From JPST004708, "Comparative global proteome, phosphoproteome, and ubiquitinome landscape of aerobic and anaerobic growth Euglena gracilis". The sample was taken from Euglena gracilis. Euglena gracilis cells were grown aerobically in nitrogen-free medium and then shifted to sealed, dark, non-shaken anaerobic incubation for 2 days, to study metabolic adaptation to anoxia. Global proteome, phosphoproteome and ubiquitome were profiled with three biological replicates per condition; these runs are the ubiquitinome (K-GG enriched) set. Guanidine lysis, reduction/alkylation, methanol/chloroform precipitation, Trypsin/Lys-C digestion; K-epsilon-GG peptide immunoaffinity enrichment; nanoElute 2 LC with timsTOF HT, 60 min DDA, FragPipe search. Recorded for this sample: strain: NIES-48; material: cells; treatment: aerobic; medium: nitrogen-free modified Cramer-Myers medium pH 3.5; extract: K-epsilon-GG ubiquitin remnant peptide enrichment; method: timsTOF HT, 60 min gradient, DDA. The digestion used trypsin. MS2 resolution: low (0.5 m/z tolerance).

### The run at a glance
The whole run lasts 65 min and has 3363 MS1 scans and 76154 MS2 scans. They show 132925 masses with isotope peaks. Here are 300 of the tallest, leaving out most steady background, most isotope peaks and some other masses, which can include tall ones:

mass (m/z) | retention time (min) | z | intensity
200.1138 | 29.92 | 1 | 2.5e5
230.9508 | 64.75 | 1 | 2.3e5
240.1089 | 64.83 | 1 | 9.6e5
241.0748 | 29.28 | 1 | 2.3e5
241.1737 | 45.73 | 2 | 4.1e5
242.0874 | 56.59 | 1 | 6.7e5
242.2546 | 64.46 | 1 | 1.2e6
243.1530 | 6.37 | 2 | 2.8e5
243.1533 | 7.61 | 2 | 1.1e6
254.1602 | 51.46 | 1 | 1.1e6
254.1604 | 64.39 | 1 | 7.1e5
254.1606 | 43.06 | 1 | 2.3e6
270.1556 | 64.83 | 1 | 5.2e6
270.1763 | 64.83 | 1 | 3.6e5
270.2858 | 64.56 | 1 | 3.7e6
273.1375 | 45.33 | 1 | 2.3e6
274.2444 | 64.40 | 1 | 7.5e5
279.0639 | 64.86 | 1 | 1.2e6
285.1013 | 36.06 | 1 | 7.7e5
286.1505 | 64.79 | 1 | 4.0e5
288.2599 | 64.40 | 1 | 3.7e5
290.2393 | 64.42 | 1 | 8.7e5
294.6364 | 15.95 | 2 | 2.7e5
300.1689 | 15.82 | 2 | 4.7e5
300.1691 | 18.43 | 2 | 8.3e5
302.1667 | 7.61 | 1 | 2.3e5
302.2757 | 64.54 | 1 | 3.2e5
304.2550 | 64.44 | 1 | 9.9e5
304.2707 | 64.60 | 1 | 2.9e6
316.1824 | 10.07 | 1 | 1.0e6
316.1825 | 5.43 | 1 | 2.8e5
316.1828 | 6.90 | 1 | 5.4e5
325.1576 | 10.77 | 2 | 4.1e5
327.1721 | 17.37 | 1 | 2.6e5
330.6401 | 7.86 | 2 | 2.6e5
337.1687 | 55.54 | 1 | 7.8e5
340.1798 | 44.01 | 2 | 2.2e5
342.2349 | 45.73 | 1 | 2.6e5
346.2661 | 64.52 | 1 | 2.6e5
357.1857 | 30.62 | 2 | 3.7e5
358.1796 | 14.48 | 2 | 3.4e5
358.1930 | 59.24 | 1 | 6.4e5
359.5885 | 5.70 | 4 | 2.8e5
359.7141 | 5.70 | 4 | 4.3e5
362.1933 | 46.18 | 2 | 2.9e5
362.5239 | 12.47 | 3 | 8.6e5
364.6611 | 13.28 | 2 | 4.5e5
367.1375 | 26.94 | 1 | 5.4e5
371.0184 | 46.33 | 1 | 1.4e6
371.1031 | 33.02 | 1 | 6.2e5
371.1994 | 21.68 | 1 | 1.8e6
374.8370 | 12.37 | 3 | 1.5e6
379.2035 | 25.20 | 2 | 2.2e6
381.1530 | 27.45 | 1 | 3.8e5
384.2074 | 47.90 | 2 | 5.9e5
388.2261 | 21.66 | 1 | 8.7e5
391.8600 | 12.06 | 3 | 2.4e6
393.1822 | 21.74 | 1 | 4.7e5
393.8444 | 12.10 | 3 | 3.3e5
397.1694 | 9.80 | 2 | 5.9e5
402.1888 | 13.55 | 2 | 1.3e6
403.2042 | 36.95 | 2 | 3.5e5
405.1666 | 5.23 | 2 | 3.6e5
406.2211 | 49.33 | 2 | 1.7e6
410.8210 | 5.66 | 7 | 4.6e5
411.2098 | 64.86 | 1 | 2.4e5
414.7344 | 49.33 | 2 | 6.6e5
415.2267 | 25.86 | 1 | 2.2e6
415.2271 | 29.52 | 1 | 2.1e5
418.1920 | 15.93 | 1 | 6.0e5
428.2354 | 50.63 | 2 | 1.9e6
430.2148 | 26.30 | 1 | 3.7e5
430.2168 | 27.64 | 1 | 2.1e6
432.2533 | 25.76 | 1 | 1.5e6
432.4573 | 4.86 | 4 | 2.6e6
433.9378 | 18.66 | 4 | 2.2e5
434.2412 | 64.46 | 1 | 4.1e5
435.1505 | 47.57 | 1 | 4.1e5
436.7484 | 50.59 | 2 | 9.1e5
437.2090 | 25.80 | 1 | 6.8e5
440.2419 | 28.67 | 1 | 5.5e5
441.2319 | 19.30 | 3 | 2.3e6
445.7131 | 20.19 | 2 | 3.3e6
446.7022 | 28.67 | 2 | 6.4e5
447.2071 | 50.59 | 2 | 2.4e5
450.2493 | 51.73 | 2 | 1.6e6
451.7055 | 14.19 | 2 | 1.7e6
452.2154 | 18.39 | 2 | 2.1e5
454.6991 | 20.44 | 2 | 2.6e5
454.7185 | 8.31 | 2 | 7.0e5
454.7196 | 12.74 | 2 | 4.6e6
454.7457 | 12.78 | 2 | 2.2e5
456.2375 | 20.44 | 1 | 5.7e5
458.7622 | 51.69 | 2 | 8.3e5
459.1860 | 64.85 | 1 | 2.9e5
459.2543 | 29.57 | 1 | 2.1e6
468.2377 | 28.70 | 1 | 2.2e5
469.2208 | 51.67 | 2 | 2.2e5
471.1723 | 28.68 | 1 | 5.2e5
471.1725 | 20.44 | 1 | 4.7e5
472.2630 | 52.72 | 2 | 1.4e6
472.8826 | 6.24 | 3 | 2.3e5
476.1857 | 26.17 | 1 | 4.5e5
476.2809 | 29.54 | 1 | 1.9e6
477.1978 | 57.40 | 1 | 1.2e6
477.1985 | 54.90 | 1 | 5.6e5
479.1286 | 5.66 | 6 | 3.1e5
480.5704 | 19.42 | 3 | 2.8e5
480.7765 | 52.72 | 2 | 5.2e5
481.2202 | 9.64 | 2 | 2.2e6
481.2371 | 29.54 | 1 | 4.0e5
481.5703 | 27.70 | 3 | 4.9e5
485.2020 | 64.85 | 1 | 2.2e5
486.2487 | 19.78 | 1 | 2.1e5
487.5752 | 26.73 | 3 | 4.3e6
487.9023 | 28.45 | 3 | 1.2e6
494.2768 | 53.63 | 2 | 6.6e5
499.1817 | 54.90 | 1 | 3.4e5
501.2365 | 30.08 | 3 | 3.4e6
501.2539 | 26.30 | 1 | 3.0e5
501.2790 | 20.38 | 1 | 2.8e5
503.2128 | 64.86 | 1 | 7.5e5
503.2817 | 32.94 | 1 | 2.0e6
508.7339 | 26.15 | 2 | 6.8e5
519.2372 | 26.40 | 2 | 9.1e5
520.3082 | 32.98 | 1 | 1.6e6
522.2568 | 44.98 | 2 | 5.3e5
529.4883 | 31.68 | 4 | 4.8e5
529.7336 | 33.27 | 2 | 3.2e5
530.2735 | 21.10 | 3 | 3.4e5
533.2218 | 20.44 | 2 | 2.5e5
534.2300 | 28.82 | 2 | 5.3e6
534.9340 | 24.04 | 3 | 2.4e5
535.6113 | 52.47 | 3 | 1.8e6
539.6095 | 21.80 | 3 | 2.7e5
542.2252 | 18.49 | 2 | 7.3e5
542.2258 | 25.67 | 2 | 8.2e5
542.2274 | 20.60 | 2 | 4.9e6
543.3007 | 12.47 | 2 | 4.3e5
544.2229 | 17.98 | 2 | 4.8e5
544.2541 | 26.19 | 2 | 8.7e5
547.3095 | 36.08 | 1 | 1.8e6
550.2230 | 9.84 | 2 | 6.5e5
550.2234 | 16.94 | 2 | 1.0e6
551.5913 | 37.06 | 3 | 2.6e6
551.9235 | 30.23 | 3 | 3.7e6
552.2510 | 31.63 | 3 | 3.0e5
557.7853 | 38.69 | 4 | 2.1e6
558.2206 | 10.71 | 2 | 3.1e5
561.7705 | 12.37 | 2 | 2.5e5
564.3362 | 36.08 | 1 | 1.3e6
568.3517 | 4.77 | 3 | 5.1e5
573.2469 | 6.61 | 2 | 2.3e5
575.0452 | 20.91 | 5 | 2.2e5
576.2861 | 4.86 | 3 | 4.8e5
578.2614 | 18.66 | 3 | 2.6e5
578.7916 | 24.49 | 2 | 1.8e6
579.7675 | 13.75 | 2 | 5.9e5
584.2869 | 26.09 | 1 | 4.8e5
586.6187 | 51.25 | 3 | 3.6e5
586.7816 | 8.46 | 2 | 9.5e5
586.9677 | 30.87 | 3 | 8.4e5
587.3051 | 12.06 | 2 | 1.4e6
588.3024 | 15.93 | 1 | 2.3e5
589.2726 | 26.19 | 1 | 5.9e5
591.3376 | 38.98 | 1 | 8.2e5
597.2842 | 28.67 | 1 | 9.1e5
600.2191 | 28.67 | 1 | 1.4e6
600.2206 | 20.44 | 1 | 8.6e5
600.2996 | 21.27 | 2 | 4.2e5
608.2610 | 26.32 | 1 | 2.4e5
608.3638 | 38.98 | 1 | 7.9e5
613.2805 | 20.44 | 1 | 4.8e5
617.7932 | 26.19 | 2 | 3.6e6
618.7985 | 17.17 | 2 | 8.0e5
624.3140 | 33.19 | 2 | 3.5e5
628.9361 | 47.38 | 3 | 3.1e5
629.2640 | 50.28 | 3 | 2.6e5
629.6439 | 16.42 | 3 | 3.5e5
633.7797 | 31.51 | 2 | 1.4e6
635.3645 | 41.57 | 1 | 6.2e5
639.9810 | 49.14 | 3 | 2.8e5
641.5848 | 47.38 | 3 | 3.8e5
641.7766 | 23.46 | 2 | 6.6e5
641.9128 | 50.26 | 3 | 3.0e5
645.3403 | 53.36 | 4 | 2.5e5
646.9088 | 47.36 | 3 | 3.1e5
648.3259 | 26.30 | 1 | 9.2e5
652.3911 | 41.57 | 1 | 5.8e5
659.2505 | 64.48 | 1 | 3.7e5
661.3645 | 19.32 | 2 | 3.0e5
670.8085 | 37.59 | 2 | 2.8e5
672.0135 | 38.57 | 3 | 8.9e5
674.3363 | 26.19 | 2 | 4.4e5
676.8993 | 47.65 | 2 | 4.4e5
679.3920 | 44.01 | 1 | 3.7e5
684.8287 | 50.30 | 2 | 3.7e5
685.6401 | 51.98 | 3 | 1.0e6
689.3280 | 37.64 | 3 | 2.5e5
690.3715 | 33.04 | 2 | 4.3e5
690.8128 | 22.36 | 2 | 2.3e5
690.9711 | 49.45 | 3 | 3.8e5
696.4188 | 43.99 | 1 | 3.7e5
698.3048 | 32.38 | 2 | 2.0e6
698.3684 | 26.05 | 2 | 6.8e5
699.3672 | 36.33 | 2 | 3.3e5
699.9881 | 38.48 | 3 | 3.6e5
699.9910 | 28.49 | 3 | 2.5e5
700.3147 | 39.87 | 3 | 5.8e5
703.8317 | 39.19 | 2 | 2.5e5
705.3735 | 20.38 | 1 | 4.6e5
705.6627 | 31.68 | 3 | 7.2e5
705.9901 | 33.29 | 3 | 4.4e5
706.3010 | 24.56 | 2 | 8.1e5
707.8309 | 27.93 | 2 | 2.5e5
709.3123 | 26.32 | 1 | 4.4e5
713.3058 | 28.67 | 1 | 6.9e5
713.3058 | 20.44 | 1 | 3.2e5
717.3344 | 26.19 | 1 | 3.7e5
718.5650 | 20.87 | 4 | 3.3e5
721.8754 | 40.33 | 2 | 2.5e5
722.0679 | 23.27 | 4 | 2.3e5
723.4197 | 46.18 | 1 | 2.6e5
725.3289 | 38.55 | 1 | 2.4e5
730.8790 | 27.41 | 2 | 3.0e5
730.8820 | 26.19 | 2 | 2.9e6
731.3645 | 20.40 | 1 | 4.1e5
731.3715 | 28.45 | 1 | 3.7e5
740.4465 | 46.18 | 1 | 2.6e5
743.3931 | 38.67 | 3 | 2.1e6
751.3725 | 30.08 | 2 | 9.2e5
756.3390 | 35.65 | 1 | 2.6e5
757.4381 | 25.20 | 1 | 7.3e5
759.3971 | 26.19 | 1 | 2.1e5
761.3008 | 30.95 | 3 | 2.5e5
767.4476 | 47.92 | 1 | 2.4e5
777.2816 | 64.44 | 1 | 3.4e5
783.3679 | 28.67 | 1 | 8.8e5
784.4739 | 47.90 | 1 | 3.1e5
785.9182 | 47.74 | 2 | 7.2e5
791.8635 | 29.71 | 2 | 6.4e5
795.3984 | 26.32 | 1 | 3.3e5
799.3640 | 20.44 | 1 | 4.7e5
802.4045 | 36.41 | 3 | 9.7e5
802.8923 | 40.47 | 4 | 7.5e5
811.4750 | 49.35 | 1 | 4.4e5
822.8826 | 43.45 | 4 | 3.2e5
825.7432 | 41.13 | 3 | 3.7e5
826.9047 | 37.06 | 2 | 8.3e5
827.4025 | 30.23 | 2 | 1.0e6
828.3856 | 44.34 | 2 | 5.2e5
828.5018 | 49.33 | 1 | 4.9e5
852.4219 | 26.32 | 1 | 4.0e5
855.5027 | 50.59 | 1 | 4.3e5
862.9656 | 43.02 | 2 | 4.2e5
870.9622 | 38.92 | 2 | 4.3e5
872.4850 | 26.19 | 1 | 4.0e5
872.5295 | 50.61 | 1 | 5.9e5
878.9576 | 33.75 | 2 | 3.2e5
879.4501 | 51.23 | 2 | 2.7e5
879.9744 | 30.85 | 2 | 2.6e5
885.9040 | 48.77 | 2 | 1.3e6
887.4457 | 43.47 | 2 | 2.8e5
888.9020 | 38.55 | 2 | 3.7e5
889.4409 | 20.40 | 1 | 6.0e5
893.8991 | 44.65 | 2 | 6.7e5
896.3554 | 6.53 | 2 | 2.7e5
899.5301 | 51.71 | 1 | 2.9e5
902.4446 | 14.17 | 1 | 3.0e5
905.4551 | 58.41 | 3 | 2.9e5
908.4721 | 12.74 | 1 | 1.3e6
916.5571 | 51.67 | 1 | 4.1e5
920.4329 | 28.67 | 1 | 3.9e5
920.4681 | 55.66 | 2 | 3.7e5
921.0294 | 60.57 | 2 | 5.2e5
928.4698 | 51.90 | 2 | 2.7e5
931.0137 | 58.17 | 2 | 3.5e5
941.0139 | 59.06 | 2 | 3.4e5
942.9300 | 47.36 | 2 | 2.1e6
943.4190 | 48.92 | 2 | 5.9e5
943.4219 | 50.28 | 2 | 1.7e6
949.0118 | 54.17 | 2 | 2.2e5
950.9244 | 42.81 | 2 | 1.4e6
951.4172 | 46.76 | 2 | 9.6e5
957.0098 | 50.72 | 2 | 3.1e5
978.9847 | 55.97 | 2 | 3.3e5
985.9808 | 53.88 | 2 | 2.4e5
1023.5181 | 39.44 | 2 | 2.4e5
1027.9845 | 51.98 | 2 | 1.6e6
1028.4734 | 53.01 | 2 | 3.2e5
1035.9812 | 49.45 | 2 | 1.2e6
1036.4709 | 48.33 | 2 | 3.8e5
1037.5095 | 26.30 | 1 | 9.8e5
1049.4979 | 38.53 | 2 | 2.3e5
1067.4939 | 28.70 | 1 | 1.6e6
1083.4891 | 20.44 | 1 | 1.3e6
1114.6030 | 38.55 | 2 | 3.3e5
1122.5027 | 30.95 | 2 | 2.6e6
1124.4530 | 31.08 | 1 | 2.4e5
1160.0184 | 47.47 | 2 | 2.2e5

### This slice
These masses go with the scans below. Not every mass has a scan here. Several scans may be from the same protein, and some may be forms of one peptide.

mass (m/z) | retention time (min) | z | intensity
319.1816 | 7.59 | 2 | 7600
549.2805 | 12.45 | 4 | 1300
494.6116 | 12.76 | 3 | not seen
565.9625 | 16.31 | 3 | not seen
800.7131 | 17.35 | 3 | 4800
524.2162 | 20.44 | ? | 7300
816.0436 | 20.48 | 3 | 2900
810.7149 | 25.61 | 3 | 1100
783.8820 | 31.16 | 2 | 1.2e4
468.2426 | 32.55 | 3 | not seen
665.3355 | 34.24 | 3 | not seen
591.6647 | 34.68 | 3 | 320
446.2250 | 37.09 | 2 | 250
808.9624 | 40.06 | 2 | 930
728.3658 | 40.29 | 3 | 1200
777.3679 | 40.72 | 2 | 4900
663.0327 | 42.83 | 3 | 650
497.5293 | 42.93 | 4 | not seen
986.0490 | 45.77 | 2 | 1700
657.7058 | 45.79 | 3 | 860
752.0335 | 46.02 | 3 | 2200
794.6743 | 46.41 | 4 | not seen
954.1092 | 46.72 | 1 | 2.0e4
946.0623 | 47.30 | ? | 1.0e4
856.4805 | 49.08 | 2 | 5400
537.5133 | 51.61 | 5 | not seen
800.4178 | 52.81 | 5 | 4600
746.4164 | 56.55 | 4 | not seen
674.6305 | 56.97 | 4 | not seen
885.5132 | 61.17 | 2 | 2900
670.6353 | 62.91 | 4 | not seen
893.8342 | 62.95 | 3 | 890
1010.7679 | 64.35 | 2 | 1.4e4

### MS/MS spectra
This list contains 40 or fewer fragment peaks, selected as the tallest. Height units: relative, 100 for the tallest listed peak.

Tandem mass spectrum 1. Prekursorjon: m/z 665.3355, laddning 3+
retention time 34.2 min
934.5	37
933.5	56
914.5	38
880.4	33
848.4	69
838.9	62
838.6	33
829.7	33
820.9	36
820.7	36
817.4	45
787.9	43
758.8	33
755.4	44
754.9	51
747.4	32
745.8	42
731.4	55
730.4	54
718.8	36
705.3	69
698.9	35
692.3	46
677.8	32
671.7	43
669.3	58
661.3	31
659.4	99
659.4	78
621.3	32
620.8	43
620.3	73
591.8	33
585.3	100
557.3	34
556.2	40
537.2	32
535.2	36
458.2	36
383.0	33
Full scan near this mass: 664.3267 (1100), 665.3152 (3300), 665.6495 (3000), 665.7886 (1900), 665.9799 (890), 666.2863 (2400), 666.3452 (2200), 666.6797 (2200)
ID: LGEWVGLGSYDSAGNVK(+114.04)K [good]
Protein: 40S ribosomal protein S12 (A0A7L5NVP5, Euglena gracilis)
Peak annotations: 659.4 (y5), 730.4 (y6), 817.4 (y7), 591.8 (y10++), 620.3 (y11++), 705.3 (y13++), 754.9 (y14++), 848.4 (y15++), 585.3 (b5), 755.4 (b7)

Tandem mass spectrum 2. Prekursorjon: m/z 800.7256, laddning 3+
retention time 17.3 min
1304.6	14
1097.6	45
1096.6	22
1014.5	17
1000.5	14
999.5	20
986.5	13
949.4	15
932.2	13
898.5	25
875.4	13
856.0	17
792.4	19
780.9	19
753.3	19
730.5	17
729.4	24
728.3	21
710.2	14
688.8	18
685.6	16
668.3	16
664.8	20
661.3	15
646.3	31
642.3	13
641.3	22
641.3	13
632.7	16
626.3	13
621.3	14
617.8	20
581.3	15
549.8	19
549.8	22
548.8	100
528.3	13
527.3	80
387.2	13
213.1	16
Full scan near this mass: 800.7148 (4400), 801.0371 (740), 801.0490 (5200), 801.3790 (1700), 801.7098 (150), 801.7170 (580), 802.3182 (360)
ID: (+42.01)-STVTNTK(+114.04)SSNGAPTVASNPPSAR [good]
Protein: Protein kinase A (B5THA3, Euglena gracilis)
Peak annotations: 527.3 (y5), 641.3 (y6), 728.3 (y7), 898.5 (y9), 999.5 (y10), 1096.6 (y11), 548.8 (y11++), 646.3 (b6), 617.8 (b11++), 1304.6 (b12), 213.1 (b2-H2O), 792.4 (b15-H2O++), 1000.5 (y10 13C)

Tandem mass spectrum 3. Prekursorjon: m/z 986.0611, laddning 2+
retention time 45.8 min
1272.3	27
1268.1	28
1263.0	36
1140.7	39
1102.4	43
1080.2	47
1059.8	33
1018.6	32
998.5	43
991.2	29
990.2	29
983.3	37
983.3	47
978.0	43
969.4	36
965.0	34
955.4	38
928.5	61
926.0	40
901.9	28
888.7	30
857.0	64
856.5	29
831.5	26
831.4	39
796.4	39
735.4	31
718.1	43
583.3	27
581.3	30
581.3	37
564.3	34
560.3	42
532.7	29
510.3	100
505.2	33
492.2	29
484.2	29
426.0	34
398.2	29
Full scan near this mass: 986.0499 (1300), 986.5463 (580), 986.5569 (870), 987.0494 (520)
ID: MKHIAAYLLVALSGATPSK [good]
Protein: 60S large subunit ribosomal protein P2 (A0A7L5NVS3, Euglena gracilis)
Peak annotations: 560.3 (y6), 831.4 (y9), 857.0 (y17++), 510.3 (b4), 581.3 (b5), 928.5 (b8), 1140.7 (b10), 492.2 (b4-H2O), 564.3 (b5-NH3)

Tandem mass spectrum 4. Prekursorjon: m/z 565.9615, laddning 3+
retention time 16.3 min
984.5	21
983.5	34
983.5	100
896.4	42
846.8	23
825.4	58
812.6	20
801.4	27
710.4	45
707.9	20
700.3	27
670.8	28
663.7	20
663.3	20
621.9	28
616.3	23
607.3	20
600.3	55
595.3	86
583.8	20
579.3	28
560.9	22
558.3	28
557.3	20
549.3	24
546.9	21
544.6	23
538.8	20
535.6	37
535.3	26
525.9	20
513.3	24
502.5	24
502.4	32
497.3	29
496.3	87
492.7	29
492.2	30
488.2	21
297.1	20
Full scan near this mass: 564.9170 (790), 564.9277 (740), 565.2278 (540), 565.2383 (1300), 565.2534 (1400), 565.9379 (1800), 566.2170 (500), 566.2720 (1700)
ID: K(+114.04)QAASISADDVHALR [firm]
Protein: Calcium ion binding protein (B5THA4, Euglena gracilis)
Peak annotations: 496.3 (y4), 595.3 (y5), 710.4 (y6), 825.4 (y7), 896.4 (y8), 983.5 (y9), 492.2 (y9++), 549.3 (y10++), 663.7 (y13++), 513.3 (b4), 600.3 (b5), 497.3 (y4 13C)

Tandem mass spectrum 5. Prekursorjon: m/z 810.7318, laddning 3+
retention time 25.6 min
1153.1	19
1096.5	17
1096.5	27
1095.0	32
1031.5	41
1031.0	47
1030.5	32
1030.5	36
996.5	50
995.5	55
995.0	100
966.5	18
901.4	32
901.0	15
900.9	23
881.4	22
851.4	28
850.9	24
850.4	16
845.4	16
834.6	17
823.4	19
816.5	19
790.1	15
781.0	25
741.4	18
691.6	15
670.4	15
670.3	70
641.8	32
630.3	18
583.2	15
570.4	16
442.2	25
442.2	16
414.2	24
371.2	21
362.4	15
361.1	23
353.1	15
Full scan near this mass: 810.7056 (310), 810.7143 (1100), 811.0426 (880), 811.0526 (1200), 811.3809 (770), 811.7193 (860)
ID: AGIEAGMTGM(+15.99)TISGGPK(+114.04)APEPTAR [good]
Protein: Protein kinase A (B5THA3, Euglena gracilis)
Peak annotations: 670.3 (y6), 741.4 (y7), 641.8 (y12++), 850.9 (y16++), 901.4 (y17++), 995.0 (y19++), 1031.0 (y20++), 1095.0 (y21++), 371.2 (b4), 442.2 (b5), 630.3 (b7), 845.4 (b17++), 881.4 (b18++), 353.1 (b4-H2O), 414.2 (a5), 966.5 (y18++ or y8-NH3)

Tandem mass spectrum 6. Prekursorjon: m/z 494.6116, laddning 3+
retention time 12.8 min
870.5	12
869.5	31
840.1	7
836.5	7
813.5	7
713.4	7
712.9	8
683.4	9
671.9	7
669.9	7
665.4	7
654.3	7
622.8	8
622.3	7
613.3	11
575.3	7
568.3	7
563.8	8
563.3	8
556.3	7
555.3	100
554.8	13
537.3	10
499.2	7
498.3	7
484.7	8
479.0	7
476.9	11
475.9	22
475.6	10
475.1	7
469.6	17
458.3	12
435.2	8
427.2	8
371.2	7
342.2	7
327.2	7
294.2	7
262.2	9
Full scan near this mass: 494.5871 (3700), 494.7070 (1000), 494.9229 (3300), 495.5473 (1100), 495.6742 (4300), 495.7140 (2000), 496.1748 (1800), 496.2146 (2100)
ID: K(+114.04)DAALGEKPPTIK [good]
Protein: 40S small subunit ribosomal protein uS19 (A0A7L5NXX2, Euglena gracilis)
Peak annotations: 458.3 (y4), 555.3 (y5), 683.4 (y6), 869.5 (y8), 435.2 (y8++), 613.3 (b5), 537.3 (y5-H2O), 665.4 (y6-H2O), 556.3 (y5 13C), 870.5 (y8 13C)

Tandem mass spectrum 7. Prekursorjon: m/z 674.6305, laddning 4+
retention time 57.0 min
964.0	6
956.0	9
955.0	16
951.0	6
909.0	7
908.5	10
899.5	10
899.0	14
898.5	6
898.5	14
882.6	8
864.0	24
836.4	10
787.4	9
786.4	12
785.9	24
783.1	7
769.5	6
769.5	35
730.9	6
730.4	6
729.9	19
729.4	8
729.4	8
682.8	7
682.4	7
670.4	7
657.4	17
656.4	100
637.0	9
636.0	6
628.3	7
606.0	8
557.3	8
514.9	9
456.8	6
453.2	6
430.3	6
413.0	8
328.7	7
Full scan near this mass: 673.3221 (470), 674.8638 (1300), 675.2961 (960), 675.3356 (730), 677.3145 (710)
ID: VSEVFHARLSM(+15.99)LAIVGSILPELLGK [fair] or VSEVFH(+15.99)ARLSMLAIVGSILPELLGK [speculative]
Too few site-determining ions to place the modification firmly.
Protein: Chloroplast light-harvesting complex I protein (Lhca5, A8HPC6, Euglena gracilis)
Peak annotations, taking the likeliest candidate: 430.3 (y4), 656.4 (y6), 328.7 (y6++), 769.5 (y7), 882.6 (y8), 729.9 (b13++), 786.4 (b14++), 864.0 (b16++), 908.5 (b8-H2O), 898.5 (b17-H2O++ or a8), 657.4 (y6 13C)

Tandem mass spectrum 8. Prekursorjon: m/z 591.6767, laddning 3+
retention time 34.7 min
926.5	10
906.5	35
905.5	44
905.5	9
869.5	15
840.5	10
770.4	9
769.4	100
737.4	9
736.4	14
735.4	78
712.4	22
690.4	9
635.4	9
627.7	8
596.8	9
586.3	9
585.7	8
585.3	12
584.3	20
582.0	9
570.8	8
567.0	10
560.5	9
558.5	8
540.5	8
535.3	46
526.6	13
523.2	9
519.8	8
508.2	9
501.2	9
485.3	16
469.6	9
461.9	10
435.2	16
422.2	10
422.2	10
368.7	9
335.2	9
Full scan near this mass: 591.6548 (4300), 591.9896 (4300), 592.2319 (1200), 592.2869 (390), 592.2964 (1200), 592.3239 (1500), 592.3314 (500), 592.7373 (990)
ID: RLQSVAGGVGLTVLSTSK [firm]
Protein: Small ribosomal subunit protein uS8c (rps8, P21508, Euglena gracilis)
Peak annotations: 335.2 (y3), 422.2 (y4), 535.3 (y5), 735.4 (y7), 905.5 (y9), 485.3 (b4), 584.3 (b5), 712.4 (b7), 769.4 (b8), 435.2 (b9++), 519.8 (b11++), 570.8 (b12++), 585.7 (precursor-H2O+++), 736.4 (y7 13C)

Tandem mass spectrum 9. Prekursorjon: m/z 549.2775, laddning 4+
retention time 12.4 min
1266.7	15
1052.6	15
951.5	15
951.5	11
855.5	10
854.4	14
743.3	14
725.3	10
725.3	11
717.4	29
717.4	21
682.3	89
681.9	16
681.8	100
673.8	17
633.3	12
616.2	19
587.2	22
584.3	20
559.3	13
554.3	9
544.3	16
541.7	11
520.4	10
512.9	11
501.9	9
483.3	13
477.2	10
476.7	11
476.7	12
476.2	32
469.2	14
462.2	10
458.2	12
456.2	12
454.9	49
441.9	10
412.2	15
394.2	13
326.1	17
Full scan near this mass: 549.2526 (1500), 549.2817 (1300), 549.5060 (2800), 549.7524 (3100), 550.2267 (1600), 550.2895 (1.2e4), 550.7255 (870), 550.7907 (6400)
ID: DLTQESSAPVNTPHSAAK(+114.04)AR [firm]
Protein: Calcium ion binding protein (B5THA4, Euglena gracilis)
Peak annotations: 559.3 (y4), 717.4 (y6), 854.4 (y7), 951.5 (y8), 476.2 (y8++), 1052.6 (y9), 584.3 (y10++), 633.3 (y11++), 681.8 (y12++), 454.9 (y12+++), 458.2 (b4), 587.2 (b5), 743.3 (b7-H2O)

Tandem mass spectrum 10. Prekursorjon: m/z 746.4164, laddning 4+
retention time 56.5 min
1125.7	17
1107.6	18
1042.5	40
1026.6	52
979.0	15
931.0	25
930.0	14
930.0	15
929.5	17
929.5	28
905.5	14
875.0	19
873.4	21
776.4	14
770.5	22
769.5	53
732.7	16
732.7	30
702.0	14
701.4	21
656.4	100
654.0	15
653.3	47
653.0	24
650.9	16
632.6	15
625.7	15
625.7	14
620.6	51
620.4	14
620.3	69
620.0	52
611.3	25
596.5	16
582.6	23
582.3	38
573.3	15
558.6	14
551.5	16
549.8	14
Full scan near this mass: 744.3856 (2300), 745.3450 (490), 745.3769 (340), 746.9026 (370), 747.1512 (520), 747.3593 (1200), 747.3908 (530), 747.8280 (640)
ID: MRVSEVFHARLSM(+15.99)LAIVGSILPELLGK [tentative] or M(+15.99)RVSEVFHARLSMLAIVGSILPELLGK [speculative]
Too few site-determining ions to place the modification firmly.
Protein: Chloroplast light-harvesting complex I protein (Lhca5, A8HPC6, Euglena gracilis)
Peak annotations, taking the likeliest candidate: 656.4 (y6), 769.5 (y7), 1026.6 (y10), 1125.7 (y11), 873.4 (b15++), 582.3 (b15+++), 929.5 (b16++), 979.0 (b17++), 653.3 (b17+++), 620.0 (y12++ or b16+++), 1107.6 (b20++ or y11-H2O), 770.5 (y7 13C)

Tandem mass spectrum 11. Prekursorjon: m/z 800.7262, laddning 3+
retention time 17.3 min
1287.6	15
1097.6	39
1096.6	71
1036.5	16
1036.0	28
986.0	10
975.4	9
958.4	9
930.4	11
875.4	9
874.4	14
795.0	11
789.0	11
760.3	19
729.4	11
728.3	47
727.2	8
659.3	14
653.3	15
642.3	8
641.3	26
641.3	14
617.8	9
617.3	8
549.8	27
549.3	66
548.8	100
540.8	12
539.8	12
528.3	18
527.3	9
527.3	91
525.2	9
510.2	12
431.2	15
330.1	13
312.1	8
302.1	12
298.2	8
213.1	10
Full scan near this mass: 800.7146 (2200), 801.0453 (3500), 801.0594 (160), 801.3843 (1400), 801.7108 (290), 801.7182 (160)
Same precursor as scan 2 and at about the same time. Recurring here: that scan's b11++, y5, y6, y7, y11 and y11++.
ID: (+42.01)-STVTNTK(+114.04)SSNGAPTVASNPPSAR [good]
Protein: Protein kinase A (B5THA3, Euglena gracilis)
Peak annotations: 527.3 (y5), 641.3 (y6), 728.3 (y7), 1096.6 (y11), 548.8 (y11++), 1036.0 (y20++), 330.1 (b3), 431.2 (b4), 975.4 (b8), 617.8 (b11++), 653.3 (b12++), 510.2 (y5-NH3), 539.8 (y11-H2O++), 213.1 (b2-H2O), 312.1 (b3-H2O), 958.4 (b8-NH3), 1287.6 (b12-NH3), 302.1 (a3), 986.0 (b19++ or y19++), 795.0 (precursor-H2O+++), 642.3 (y6 13C), 729.4 (y7 13C), 1097.6 (y11 13C)

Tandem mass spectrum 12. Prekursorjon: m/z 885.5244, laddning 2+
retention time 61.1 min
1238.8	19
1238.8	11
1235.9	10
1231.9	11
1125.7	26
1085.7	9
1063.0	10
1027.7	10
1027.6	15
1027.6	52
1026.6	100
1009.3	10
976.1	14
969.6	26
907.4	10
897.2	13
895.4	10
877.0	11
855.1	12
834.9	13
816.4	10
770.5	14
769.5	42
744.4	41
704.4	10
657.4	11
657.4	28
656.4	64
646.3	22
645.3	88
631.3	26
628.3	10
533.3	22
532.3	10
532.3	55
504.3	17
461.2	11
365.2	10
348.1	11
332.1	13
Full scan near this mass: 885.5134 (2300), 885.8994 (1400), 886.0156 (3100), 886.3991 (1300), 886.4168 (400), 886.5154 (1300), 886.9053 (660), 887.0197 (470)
ID: LSM(+15.99)LAIVGSILPELLGK [firm]
Protein: Chloroplast light-harvesting complex I protein (Lhca5, A8HPC6, Euglena gracilis)
Peak annotations: 656.4 (y6), 769.5 (y7), 969.6 (y9), 1026.6 (y10), 1125.7 (y11), 1238.8 (y12), 348.1 (b3), 461.2 (b4), 532.3 (b5), 645.3 (b6), 744.4 (b7), 628.3 (b6-NH3), 504.3 (a5), 646.3 (b6 13C), 657.4 (y6 13C), 770.5 (y7 13C), 1027.6 (y10 13C)

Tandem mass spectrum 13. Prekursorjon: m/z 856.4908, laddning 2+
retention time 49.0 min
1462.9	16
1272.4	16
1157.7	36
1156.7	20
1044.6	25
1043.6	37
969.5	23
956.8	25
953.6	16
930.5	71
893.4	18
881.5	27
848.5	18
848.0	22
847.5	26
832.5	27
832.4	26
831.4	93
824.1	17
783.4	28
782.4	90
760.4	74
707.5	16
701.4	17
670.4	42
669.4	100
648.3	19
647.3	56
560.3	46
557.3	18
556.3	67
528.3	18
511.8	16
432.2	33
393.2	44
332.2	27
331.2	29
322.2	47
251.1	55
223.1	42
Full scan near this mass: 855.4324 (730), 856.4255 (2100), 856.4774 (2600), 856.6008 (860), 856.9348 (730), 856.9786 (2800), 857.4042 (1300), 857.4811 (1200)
Compared with scan 3, the neutral mass is about 259.14 Da lighter. Recurring here: scan 3's y6 and y9. Shifted by that mass: that scan's b4 to 251.1 (b2 here), b5 to 322.2 (b3 here), b8 to 669.4 (b6 here), b10 to 881.5 (b8 here).
ID: HIAAYLLVALSGATPSK [firm]
Protein: 60S large subunit ribosomal protein P2 (A0A7L5NVS3, Euglena gracilis)
Peak annotations: 331.2 (y3), 432.2 (y4), 560.3 (y6), 647.3 (y7), 760.4 (y8), 831.4 (y9), 930.5 (y10), 1043.6 (y11), 1156.7 (y12), 251.1 (b2), 322.2 (b3), 393.2 (b4), 556.3 (b5), 669.4 (b6), 782.4 (b7), 881.5 (b8), 223.1 (a2), 528.3 (a5), 847.5 (precursor-H2O++), 557.3 (b5 13C), 648.3 (y7 13C), 670.4 (b6 13C), 783.4 (b7 13C), 832.4 (y9 13C), 1044.6 (y11 13C)

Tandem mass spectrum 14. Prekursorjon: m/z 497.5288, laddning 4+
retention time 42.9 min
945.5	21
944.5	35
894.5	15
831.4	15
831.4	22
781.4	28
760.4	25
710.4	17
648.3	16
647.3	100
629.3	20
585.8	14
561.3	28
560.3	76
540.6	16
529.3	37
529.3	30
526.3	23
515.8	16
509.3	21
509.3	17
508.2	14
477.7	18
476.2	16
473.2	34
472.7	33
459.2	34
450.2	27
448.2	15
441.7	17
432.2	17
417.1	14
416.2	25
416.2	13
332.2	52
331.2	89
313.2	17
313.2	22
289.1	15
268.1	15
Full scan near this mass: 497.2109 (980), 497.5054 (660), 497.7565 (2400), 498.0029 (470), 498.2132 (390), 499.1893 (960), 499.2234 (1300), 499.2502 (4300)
Against scan 3, this peptide measures about 15.98 Da heavier. The peaks in common include that scan's y6. Shifted by that mass: that scan's b4 to 526.3, b8 to 944.5.
ID: M(+15.99)KHIAAYLLVALSGATPSK [firm]
Protein: 60S large subunit ribosomal protein P2 (A0A7L5NVS3, Euglena gracilis)
Peak annotations: 331.2 (y3), 432.2 (y4), 560.3 (y6), 647.3 (y7), 760.4 (y8), 526.3 (b4), 944.5 (b8), 473.2 (b8++), 529.3 (b9++), 313.2 (y3-H2O), 629.3 (y7-H2O), 508.2 (b4-H2O), 509.3 (b4-NH3), 416.2 (y9++ or b7++), 831.4 (b7 or y9), 561.3 (y6 13C), 648.3 (y7 13C), 945.5 (b8 13C)

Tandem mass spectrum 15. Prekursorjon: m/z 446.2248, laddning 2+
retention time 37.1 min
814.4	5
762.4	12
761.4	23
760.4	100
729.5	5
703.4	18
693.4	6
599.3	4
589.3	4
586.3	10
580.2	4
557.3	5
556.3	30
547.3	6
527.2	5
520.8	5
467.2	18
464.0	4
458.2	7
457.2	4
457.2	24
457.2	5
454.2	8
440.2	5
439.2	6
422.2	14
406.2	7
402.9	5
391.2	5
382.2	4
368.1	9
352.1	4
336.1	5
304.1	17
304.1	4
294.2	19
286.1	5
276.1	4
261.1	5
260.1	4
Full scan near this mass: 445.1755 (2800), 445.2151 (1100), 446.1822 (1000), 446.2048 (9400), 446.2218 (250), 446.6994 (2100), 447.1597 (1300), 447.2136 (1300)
ID: MGFVYFK [firm]
Protein: 40S small subunit ribosomal protein Eug1 (A0A7L5NZU5, Euglena gracilis)
Peak annotations: 294.2 (y2), 457.2 (y3), 556.3 (y4), 703.4 (y5), 760.4 (y6), 336.1 (b3), 276.1 (y2-H2O), 439.2 (y3-H2O), 580.2 (b5-H2O), 557.3 (y4 13C), 761.4 (y6 13C)

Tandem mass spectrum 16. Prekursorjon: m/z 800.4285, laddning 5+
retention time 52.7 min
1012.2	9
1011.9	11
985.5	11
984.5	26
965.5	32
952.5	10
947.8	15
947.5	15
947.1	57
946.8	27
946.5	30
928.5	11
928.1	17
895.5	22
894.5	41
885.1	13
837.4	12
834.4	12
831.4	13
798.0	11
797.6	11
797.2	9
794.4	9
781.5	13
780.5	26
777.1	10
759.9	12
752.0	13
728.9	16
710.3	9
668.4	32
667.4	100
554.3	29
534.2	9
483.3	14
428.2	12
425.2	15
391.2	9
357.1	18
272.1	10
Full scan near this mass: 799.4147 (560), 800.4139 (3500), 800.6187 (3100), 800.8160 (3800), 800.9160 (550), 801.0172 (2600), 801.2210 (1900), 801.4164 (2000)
ID: AAEIKNGRLAMIGMFGLEVQNHVTAQGPVANLIEHLR [good]
Protein: Chloroplast light-harvesting complex I protein (Lhca5, A8HPC6, Euglena gracilis)
Peak annotations: 425.2 (y3), 554.3 (y4), 667.4 (y5), 780.5 (y6), 894.5 (y7), 965.5 (y8), 483.3 (y8++), 759.9 (y14++), 272.1 (b3), 728.9 (b14++), 952.5 (b18++), 946.5 (b27+++), 1012.2 (b29+++), 357.1 (a4), 668.4 (y5 13C), 781.5 (y6 13C), 895.5 (y7 13C)

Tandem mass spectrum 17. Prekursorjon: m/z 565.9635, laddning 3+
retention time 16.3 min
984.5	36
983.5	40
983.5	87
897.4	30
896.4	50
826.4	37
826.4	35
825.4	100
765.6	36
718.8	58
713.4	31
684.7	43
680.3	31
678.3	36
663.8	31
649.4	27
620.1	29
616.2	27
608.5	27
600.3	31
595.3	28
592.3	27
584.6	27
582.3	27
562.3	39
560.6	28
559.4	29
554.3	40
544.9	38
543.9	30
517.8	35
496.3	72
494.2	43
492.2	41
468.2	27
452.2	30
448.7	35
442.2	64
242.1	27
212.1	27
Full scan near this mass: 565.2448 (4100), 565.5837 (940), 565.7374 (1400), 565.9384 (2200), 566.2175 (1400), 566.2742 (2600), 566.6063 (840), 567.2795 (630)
Same precursor as scan 4 and at about the same time. The peaks in common include that scan's b5, y4, y5, y7, y8, y9, y9++ and y13++.
ID: K(+114.04)QAASISADDVHALR [firm]
Protein: Calcium ion binding protein (B5THA4, Euglena gracilis)
Peak annotations: 496.3 (y4), 595.3 (y5), 825.4 (y7), 896.4 (y8), 448.7 (y8++), 983.5 (y9), 492.2 (y9++), 663.8 (y13++), 442.2 (b3), 600.3 (b5), 713.4 (b6), 494.2 (b9++), 582.3 (b5-H2O), 826.4 (y7 13C), 897.4 (y8 13C)

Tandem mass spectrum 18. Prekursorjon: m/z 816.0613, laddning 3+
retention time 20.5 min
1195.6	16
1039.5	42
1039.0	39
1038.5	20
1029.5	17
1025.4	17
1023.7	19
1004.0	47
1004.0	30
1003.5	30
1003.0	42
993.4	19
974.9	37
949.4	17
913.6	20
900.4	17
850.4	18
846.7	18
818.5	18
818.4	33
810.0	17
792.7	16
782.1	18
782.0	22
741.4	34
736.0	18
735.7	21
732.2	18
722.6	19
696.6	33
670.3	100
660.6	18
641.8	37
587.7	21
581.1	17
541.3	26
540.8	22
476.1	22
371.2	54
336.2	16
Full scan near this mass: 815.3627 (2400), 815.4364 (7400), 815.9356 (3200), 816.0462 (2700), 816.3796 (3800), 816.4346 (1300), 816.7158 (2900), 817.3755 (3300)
Relative to scan 5, this peptide measures about 15.99 Da heavier. The peaks in common include that scan's b4, y6, y7 and y12++. Moved by the same mass, divided by the ion's charge: scan 5's y19++ to 1003.0, y20++ to 1039.0.
ID: AGIEAGM(+15.99)TGM(+15.99)TISGGPK(+114.04)APEPTAR [good]
Protein: Protein kinase A (B5THA3, Euglena gracilis)
Peak annotations: 670.3 (y6), 741.4 (y7), 540.8 (y9++), 641.8 (y12++), 850.4 (y16++), 974.9 (y18++), 1003.0 (y19++), 1039.0 (y20++), 736.0 (y21+++), 792.7 (y23+++), 371.2 (b4), 732.2 (b16++), 1029.5 (y20-H2O++), 810.0 (precursor-H2O+++)

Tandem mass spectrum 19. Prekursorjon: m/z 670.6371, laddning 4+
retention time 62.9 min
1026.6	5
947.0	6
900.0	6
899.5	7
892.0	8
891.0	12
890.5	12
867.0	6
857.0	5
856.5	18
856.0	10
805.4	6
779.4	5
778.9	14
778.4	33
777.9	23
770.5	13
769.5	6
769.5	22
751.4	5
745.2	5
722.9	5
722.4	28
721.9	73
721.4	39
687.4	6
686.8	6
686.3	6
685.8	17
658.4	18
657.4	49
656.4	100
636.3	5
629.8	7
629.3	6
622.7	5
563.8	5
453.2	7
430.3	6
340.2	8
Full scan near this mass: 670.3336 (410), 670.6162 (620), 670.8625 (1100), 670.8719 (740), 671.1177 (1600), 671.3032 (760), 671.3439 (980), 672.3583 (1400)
Relative to scan 12, the neutral mass is about 909.49 Da heavier. The peaks in common include scan 12's y6, y7 and y10.
ID: VSEVFHARLSMLAIVGSILPELLGK [firm]
Protein: Chloroplast light-harvesting complex I protein (Lhca5, A8HPC6, Euglena gracilis)
Peak annotations: 430.3 (y4), 656.4 (y6), 769.5 (y7), 1026.6 (y10), 629.3 (b11++), 685.8 (b12++), 721.9 (b13++), 778.4 (b14++), 856.5 (b16++), 899.5 (b17++), 751.4 (y7-H2O), 890.5 (b17-H2O++), 657.4 (y6 13C)

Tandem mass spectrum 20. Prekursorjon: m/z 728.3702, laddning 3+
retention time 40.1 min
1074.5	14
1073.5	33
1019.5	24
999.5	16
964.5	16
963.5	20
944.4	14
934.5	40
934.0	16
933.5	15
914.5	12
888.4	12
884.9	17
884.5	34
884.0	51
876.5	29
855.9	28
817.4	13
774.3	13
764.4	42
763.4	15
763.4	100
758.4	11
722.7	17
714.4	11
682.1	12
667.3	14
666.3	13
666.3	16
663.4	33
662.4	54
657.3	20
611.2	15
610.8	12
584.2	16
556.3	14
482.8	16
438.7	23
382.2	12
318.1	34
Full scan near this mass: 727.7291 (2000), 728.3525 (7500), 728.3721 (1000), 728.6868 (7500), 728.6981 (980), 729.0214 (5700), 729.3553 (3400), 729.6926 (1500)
ID: GEMVGHYLGEFSITYRPVK [firm]
Protein: 40S small subunit ribosomal protein uS19 (A0A7L5NXX2, Euglena gracilis)
Peak annotations: 662.4 (y5), 763.4 (y6), 382.2 (y6++), 876.5 (y7), 438.7 (y7++), 963.5 (y8), 556.3 (y9++), 855.9 (y14++), 884.0 (y15++), 934.0 (y16++), 999.5 (y17++), 666.3 (y17+++), 318.1 (b3), 611.2 (b6), 774.3 (b7), 944.4 (b9), 1073.5 (b10), 610.8 (b11++), 1019.5 (b18++), 722.7 (precursor-H2O+++), 1074.5 (b10 13C)

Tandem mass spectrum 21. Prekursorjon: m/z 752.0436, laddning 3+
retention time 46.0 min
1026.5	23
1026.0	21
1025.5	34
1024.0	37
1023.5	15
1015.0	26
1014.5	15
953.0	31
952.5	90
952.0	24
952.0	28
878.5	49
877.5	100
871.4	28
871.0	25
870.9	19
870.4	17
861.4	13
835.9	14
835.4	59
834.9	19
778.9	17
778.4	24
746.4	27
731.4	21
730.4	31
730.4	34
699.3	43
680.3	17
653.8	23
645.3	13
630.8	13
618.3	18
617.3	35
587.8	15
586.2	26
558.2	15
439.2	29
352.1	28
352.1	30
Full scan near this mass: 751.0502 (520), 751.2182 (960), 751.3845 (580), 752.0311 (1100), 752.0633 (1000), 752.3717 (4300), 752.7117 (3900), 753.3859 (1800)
ID: GFFYAIGHTPNTAFLENQVK [firm]
Protein: Thioredoxin reductase (ntr1, W8VNN5, Euglena gracilis)
Peak annotations: 617.3 (y5), 730.4 (y6), 877.5 (y7), 439.2 (y7++), 630.8 (y11++), 778.4 (y14++), 835.4 (y15++), 871.0 (y16++), 952.5 (y17++), 1025.5 (y18++), 352.1 (b3), 586.2 (b5), 699.3 (b6), 653.8 (b12++), 861.4 (y16-H2O++), 680.3 (b13-H2O++), 558.2 (a5), 645.3 (b12-NH3++ or b12-H2O++), 746.4 (precursor-H2O+++), 618.3 (y5 13C), 878.5 (y7 13C)

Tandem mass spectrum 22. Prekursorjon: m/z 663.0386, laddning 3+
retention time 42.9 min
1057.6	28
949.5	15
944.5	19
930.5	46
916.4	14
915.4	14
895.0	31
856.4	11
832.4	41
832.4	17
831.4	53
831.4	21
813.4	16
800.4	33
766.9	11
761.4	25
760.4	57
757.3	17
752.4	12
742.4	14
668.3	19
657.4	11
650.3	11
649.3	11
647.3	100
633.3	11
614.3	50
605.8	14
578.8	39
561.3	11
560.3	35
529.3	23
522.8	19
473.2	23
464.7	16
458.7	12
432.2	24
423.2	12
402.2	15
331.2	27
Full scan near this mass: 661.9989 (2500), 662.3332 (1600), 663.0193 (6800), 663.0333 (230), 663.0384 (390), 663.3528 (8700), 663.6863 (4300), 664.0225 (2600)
Same neutral mass as scan 14, at another charge and at about the same time. Recurring here: that scan's b8, b8++, b9++, y3, y4, y6, y7 and y8.
ID: M(+15.99)KHIAAYLLVALSGATPSK [firm]
Protein: 60S large subunit ribosomal protein P2 (A0A7L5NVS3, Euglena gracilis)
Peak annotations: 331.2 (y3), 432.2 (y4), 560.3 (y6), 647.3 (y7), 760.4 (y8), 930.5 (y10), 522.8 (y11++), 856.4 (y17++), 668.3 (b6), 944.5 (b8), 473.2 (b8++), 1057.6 (b9), 529.3 (b9++), 742.4 (y8-H2O), 650.3 (b6-H2O), 578.8 (y12++ or b10++), 614.3 (b11++ or y18+++), 813.4 (b7-H2O or y9-H2O), 831.4 (b7 or y9), 657.4 (precursor-H2O+++), 561.3 (y6 13C), 761.4 (y8 13C)

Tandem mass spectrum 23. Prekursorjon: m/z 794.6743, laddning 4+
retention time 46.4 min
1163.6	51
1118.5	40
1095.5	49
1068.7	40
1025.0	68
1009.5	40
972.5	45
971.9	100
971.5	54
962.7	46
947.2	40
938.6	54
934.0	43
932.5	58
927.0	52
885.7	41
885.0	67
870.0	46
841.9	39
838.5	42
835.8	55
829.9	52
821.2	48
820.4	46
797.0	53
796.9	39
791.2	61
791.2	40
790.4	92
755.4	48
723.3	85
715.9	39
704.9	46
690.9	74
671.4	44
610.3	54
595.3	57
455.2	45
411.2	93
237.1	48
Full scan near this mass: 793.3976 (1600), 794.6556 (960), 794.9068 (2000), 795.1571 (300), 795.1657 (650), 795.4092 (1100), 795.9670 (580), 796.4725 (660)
ID: TYSSYKRLQSVAGGVGLTVLSTSKGLMTDR [good]
Protein: Small ribosomal subunit protein uS8c (rps8, P21508, Euglena gracilis)
Peak annotations: 820.4 (y7), 1095.5 (y10), 932.5 (y19++), 1025.0 (y21++), 885.0 (b17++), 885.7 (b26+++), 237.1 (a2)

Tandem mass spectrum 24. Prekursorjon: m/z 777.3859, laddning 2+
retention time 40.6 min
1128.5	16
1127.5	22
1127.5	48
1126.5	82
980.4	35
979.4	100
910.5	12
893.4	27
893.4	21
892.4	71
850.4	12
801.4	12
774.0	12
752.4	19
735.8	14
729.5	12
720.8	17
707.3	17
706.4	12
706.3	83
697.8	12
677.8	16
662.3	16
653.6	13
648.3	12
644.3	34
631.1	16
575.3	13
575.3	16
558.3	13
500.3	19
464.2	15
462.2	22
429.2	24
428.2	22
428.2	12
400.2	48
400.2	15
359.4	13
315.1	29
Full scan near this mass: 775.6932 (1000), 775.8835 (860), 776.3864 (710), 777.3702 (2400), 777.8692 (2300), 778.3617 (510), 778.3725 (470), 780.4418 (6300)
ID: LSGGIFSWGSENTAK [firm]
Protein: 40S ribosomal protein S8 (A0A7L5NU62, Euglena gracilis)
Peak annotations: 706.3 (y7), 892.4 (y8), 979.4 (y9), 1126.5 (y10), 720.8 (y14++), 315.1 (b4), 428.2 (b5), 575.3 (b6), 662.3 (b7), 644.3 (b7-H2O), 400.2 (a5), 893.4 (y8 13C), 980.4 (y9 13C), 1127.5 (y10 13C)

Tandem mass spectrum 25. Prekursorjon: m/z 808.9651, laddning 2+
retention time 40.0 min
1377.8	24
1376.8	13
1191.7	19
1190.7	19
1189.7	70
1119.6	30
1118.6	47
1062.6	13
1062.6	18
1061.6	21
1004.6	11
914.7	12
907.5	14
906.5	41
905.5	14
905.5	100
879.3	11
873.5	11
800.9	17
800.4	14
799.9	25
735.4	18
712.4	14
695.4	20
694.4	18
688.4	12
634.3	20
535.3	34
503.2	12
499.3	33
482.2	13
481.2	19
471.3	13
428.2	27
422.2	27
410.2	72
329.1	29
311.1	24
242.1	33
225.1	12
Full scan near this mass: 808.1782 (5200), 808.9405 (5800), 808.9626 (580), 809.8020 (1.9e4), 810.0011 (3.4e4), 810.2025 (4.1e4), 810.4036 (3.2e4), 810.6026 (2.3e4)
Against scan 8, the neutral mass is about 156.09 Da lighter. Shared peaks include scan 8's y4, y5, y7 and y9. Moved by the same mass: scan 8's b4 to 329.1 (b3 here), b5 to 428.2 (b4 here).
ID: LQSVAGGVGLTVLSTSK [firm]
Protein: Small ribosomal subunit protein uS8c (rps8, P21508, Euglena gracilis)
Peak annotations: 422.2 (y4), 535.3 (y5), 634.3 (y6), 735.4 (y7), 905.5 (y9), 1004.6 (y10), 1061.6 (y11), 1118.6 (y12), 1189.7 (y13), 688.4 (y15++), 242.1 (b2), 329.1 (b3), 428.2 (b4), 499.3 (b5), 712.4 (b8), 225.1 (b2-NH3), 311.1 (b3-H2O), 410.2 (b4-H2O), 481.2 (b5-H2O), 694.4 (b8-H2O), 695.4 (b8-NH3), 471.3 (a5), 799.9 (precursor-H2O++), 1062.6 (y11 13C), 1119.6 (y12 13C), 1190.7 (y13 13C)

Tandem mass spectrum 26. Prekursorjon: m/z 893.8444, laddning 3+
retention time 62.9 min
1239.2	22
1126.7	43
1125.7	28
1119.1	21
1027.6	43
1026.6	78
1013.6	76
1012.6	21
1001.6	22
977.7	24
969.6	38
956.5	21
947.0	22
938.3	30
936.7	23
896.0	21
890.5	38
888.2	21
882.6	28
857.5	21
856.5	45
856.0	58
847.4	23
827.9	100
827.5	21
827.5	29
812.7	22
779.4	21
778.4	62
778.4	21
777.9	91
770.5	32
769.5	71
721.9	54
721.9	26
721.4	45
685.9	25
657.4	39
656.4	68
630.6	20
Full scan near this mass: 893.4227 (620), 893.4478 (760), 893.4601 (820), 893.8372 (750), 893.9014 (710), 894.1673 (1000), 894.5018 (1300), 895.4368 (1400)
Same neutral mass as scan 19, at another charge and at about the same time. Recurring here: scan 19's b12++, b13++, b14++, b16++, y6, y7 and y10.
ID: VSEVFHARLSMLAIVGSILPELLGK [good]
Protein: Chloroplast light-harvesting complex I protein (Lhca5, A8HPC6, Euglena gracilis)
Peak annotations: 656.4 (y6), 769.5 (y7), 882.6 (y8), 969.6 (y9), 1026.6 (y10), 1125.7 (y11), 1126.7 (b10), 685.9 (b12++), 721.9 (b13++), 778.4 (b14++), 827.9 (b15++), 856.0 (b16++), 956.5 (b18++), 1012.6 (b19++), 847.4 (b16-NH3++ or b16-H2O++), 888.2 (precursor-H2O+++), 1027.6 (y10 13C)

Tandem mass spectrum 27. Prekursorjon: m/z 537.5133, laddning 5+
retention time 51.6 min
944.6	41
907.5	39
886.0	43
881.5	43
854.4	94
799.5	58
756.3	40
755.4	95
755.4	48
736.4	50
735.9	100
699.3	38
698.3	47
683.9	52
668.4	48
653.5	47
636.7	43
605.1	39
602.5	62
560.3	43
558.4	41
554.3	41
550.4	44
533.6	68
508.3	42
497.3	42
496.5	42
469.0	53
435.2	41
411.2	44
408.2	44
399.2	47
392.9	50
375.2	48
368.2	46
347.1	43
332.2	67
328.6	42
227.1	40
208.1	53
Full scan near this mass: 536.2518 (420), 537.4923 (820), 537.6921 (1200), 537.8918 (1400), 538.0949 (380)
ID: VIGHGSFGVVFLAKVVETGEVVAIKK [good]
Protein: Protein kinase A (B5THA3, Euglena gracilis)
Peak annotations: 558.4 (y5), 944.6 (y9), 735.9 (y14++), 698.3 (b7), 755.4 (b8), 854.4 (b9), 756.3 (b8 13C)

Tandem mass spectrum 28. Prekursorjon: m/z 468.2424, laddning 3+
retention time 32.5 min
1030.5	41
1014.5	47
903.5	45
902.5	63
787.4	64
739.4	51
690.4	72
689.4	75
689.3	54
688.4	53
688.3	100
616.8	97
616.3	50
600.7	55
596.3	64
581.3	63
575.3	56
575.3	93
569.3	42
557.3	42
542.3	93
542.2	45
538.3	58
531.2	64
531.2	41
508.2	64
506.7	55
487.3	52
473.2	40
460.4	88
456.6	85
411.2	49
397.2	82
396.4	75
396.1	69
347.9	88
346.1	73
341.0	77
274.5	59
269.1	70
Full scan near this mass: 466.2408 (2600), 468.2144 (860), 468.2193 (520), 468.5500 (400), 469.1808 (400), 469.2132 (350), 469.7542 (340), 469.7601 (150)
ID: AVAMQDVLFSHGK [firm]
Protein: 40S small subunit ribosomal protein Eug1 (A0A7L5NZU5, Euglena gracilis)
Peak annotations: 575.3 (y5), 688.3 (y6), 787.4 (y7), 902.5 (y8), 1030.5 (y9), 581.3 (y10++), 616.8 (y11++), 616.3 (b6), 903.5 (y8 13C)

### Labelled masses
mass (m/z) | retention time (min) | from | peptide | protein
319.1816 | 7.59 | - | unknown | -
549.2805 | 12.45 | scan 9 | DLTQESSAPVNTPHSAAK(+114.04)AR | Calcium ion binding protein (B5THA4)
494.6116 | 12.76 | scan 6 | K(+114.04)DAALGEKPPTIK | 40S small subunit ribosomal protein uS19 (A0A7L5NXX2)
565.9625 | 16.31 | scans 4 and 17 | K(+114.04)QAASISADDVHALR | Calcium ion binding protein (B5THA4)
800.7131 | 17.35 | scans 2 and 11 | (+42.01)-STVTNTK(+114.04)SSNGAPTVASNPPSAR | Protein kinase A (B5THA3)
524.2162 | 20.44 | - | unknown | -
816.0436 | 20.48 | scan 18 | AGIEAGM(+15.99)TGM(+15.99)TISGGPK(+114.04)APEPTAR | Protein kinase A (B5THA3)
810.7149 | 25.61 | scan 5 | AGIEAGMTGM(+15.99)TISGGPK(+114.04)APEPTAR | Protein kinase A (B5THA3)
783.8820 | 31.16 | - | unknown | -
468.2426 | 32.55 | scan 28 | AVAMQDVLFSHGK | 40S small subunit ribosomal protein Eug1 (A0A7L5NZU5)
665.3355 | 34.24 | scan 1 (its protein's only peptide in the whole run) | LGEWVGLGSYDSAGNVK(+114.04)K | 40S ribosomal protein S12 (A0A7L5NVP5) (rests on one peptide)
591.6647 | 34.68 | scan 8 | RLQSVAGGVGLTVLSTSK | rps8
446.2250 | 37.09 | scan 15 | MGFVYFK | 40S small subunit ribosomal protein Eug1 (A0A7L5NZU5)
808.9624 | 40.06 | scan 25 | LQSVAGGVGLTVLSTSK | rps8
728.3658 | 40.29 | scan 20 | GEMVGHYLGEFSITYRPVK | 40S small subunit ribosomal protein uS19 (A0A7L5NXX2)
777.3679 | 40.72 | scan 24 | LSGGIFSWGSENTAK | 40S ribosomal protein S8 (A0A7L5NU62)
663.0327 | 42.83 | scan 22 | M(+15.99)KHIAAYLLVALSGATPSK | 60S large subunit ribosomal protein P2 (A0A7L5NVS3)
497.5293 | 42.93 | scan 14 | M(+15.99)KHIAAYLLVALSGATPSK | 60S large subunit ribosomal protein P2 (A0A7L5NVS3)
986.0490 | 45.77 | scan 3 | MKHIAAYLLVALSGATPSK | 60S large subunit ribosomal protein P2 (A0A7L5NVS3)
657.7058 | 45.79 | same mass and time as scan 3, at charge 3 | MKHIAAYLLVALSGATPSK | 60S large subunit ribosomal protein P2 (A0A7L5NVS3)
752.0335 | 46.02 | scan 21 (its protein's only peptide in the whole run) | GFFYAIGHTPNTAFLENQVK | ntr1 (rests on one peptide)
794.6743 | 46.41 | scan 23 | TYSSYKRLQSVAGGVGLTVLSTSKGLMTDR | rps8
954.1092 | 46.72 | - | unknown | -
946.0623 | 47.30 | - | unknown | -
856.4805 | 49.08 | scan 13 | HIAAYLLVALSGATPSK | 60S large subunit ribosomal protein P2 (A0A7L5NVS3)
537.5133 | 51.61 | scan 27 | VIGHGSFGVVFLAKVVETGEVVAIKK | Protein kinase A (B5THA3)
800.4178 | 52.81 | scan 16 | AAEIKNGRLAMIGMFGLEVQNHVTAQGPVANLIEHLR | Lhca5
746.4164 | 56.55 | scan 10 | MRVSEVFHARLSM(+15.99)LAIVGSILPELLGK (site uncertain) | Lhca5
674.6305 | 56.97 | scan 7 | VSEVFHARLSM(+15.99)LAIVGSILPELLGK (site uncertain) | Lhca5
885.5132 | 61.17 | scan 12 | LSM(+15.99)LAIVGSILPELLGK | Lhca5
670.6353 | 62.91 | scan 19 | VSEVFHARLSMLAIVGSILPELLGK | Lhca5
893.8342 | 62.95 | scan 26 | VSEVFHARLSMLAIVGSILPELLGK | Lhca5
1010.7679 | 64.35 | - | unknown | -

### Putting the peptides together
- Scans 2, 5, 11, 18 and 27: 3 peptides of Protein kinase A (B5THA3, Euglena gracilis). These scans cover residues 2-48 and 75-100 of its 405 residues.
- Scans 3, 13, 14 and 22: 2 peptides of 60S large subunit ribosomal protein P2 (A0A7L5NVS3, Euglena gracilis). These scans cover residues 1-19 of its 111 residues.
- Scans 4, 9 and 17: 2 peptides of Calcium ion binding protein (B5THA4, Euglena gracilis). These scans cover residues 146-165 and 174-188 of its 257 residues.
- Scans 6 and 20: 2 peptides of 40S small subunit ribosomal protein uS19 (A0A7L5NXX2, Euglena gracilis). These scans cover residues 70-82 and 114-132 of its 150 residues.
- Scans 7, 10, 12, 16, 19 and 26: 4 peptides of Chloroplast light-harvesting complex I protein (Lhca5, A8HPC6, Euglena gracilis). These scans cover residues 689-725 and 791-817 of its 926 residues.
- Scans 8, 23 and 25: 3 peptides of Small ribosomal subunit protein uS8c (rps8, P21508, Euglena gracilis). These scans cover residues 95-124 of its 140 residues.
- Scans 15 and 28: 2 peptides of 40S small subunit ribosomal protein Eug1 (A0A7L5NZU5, Euglena gracilis). These scans cover residues 171-177 and 185-197 of its 295 residues.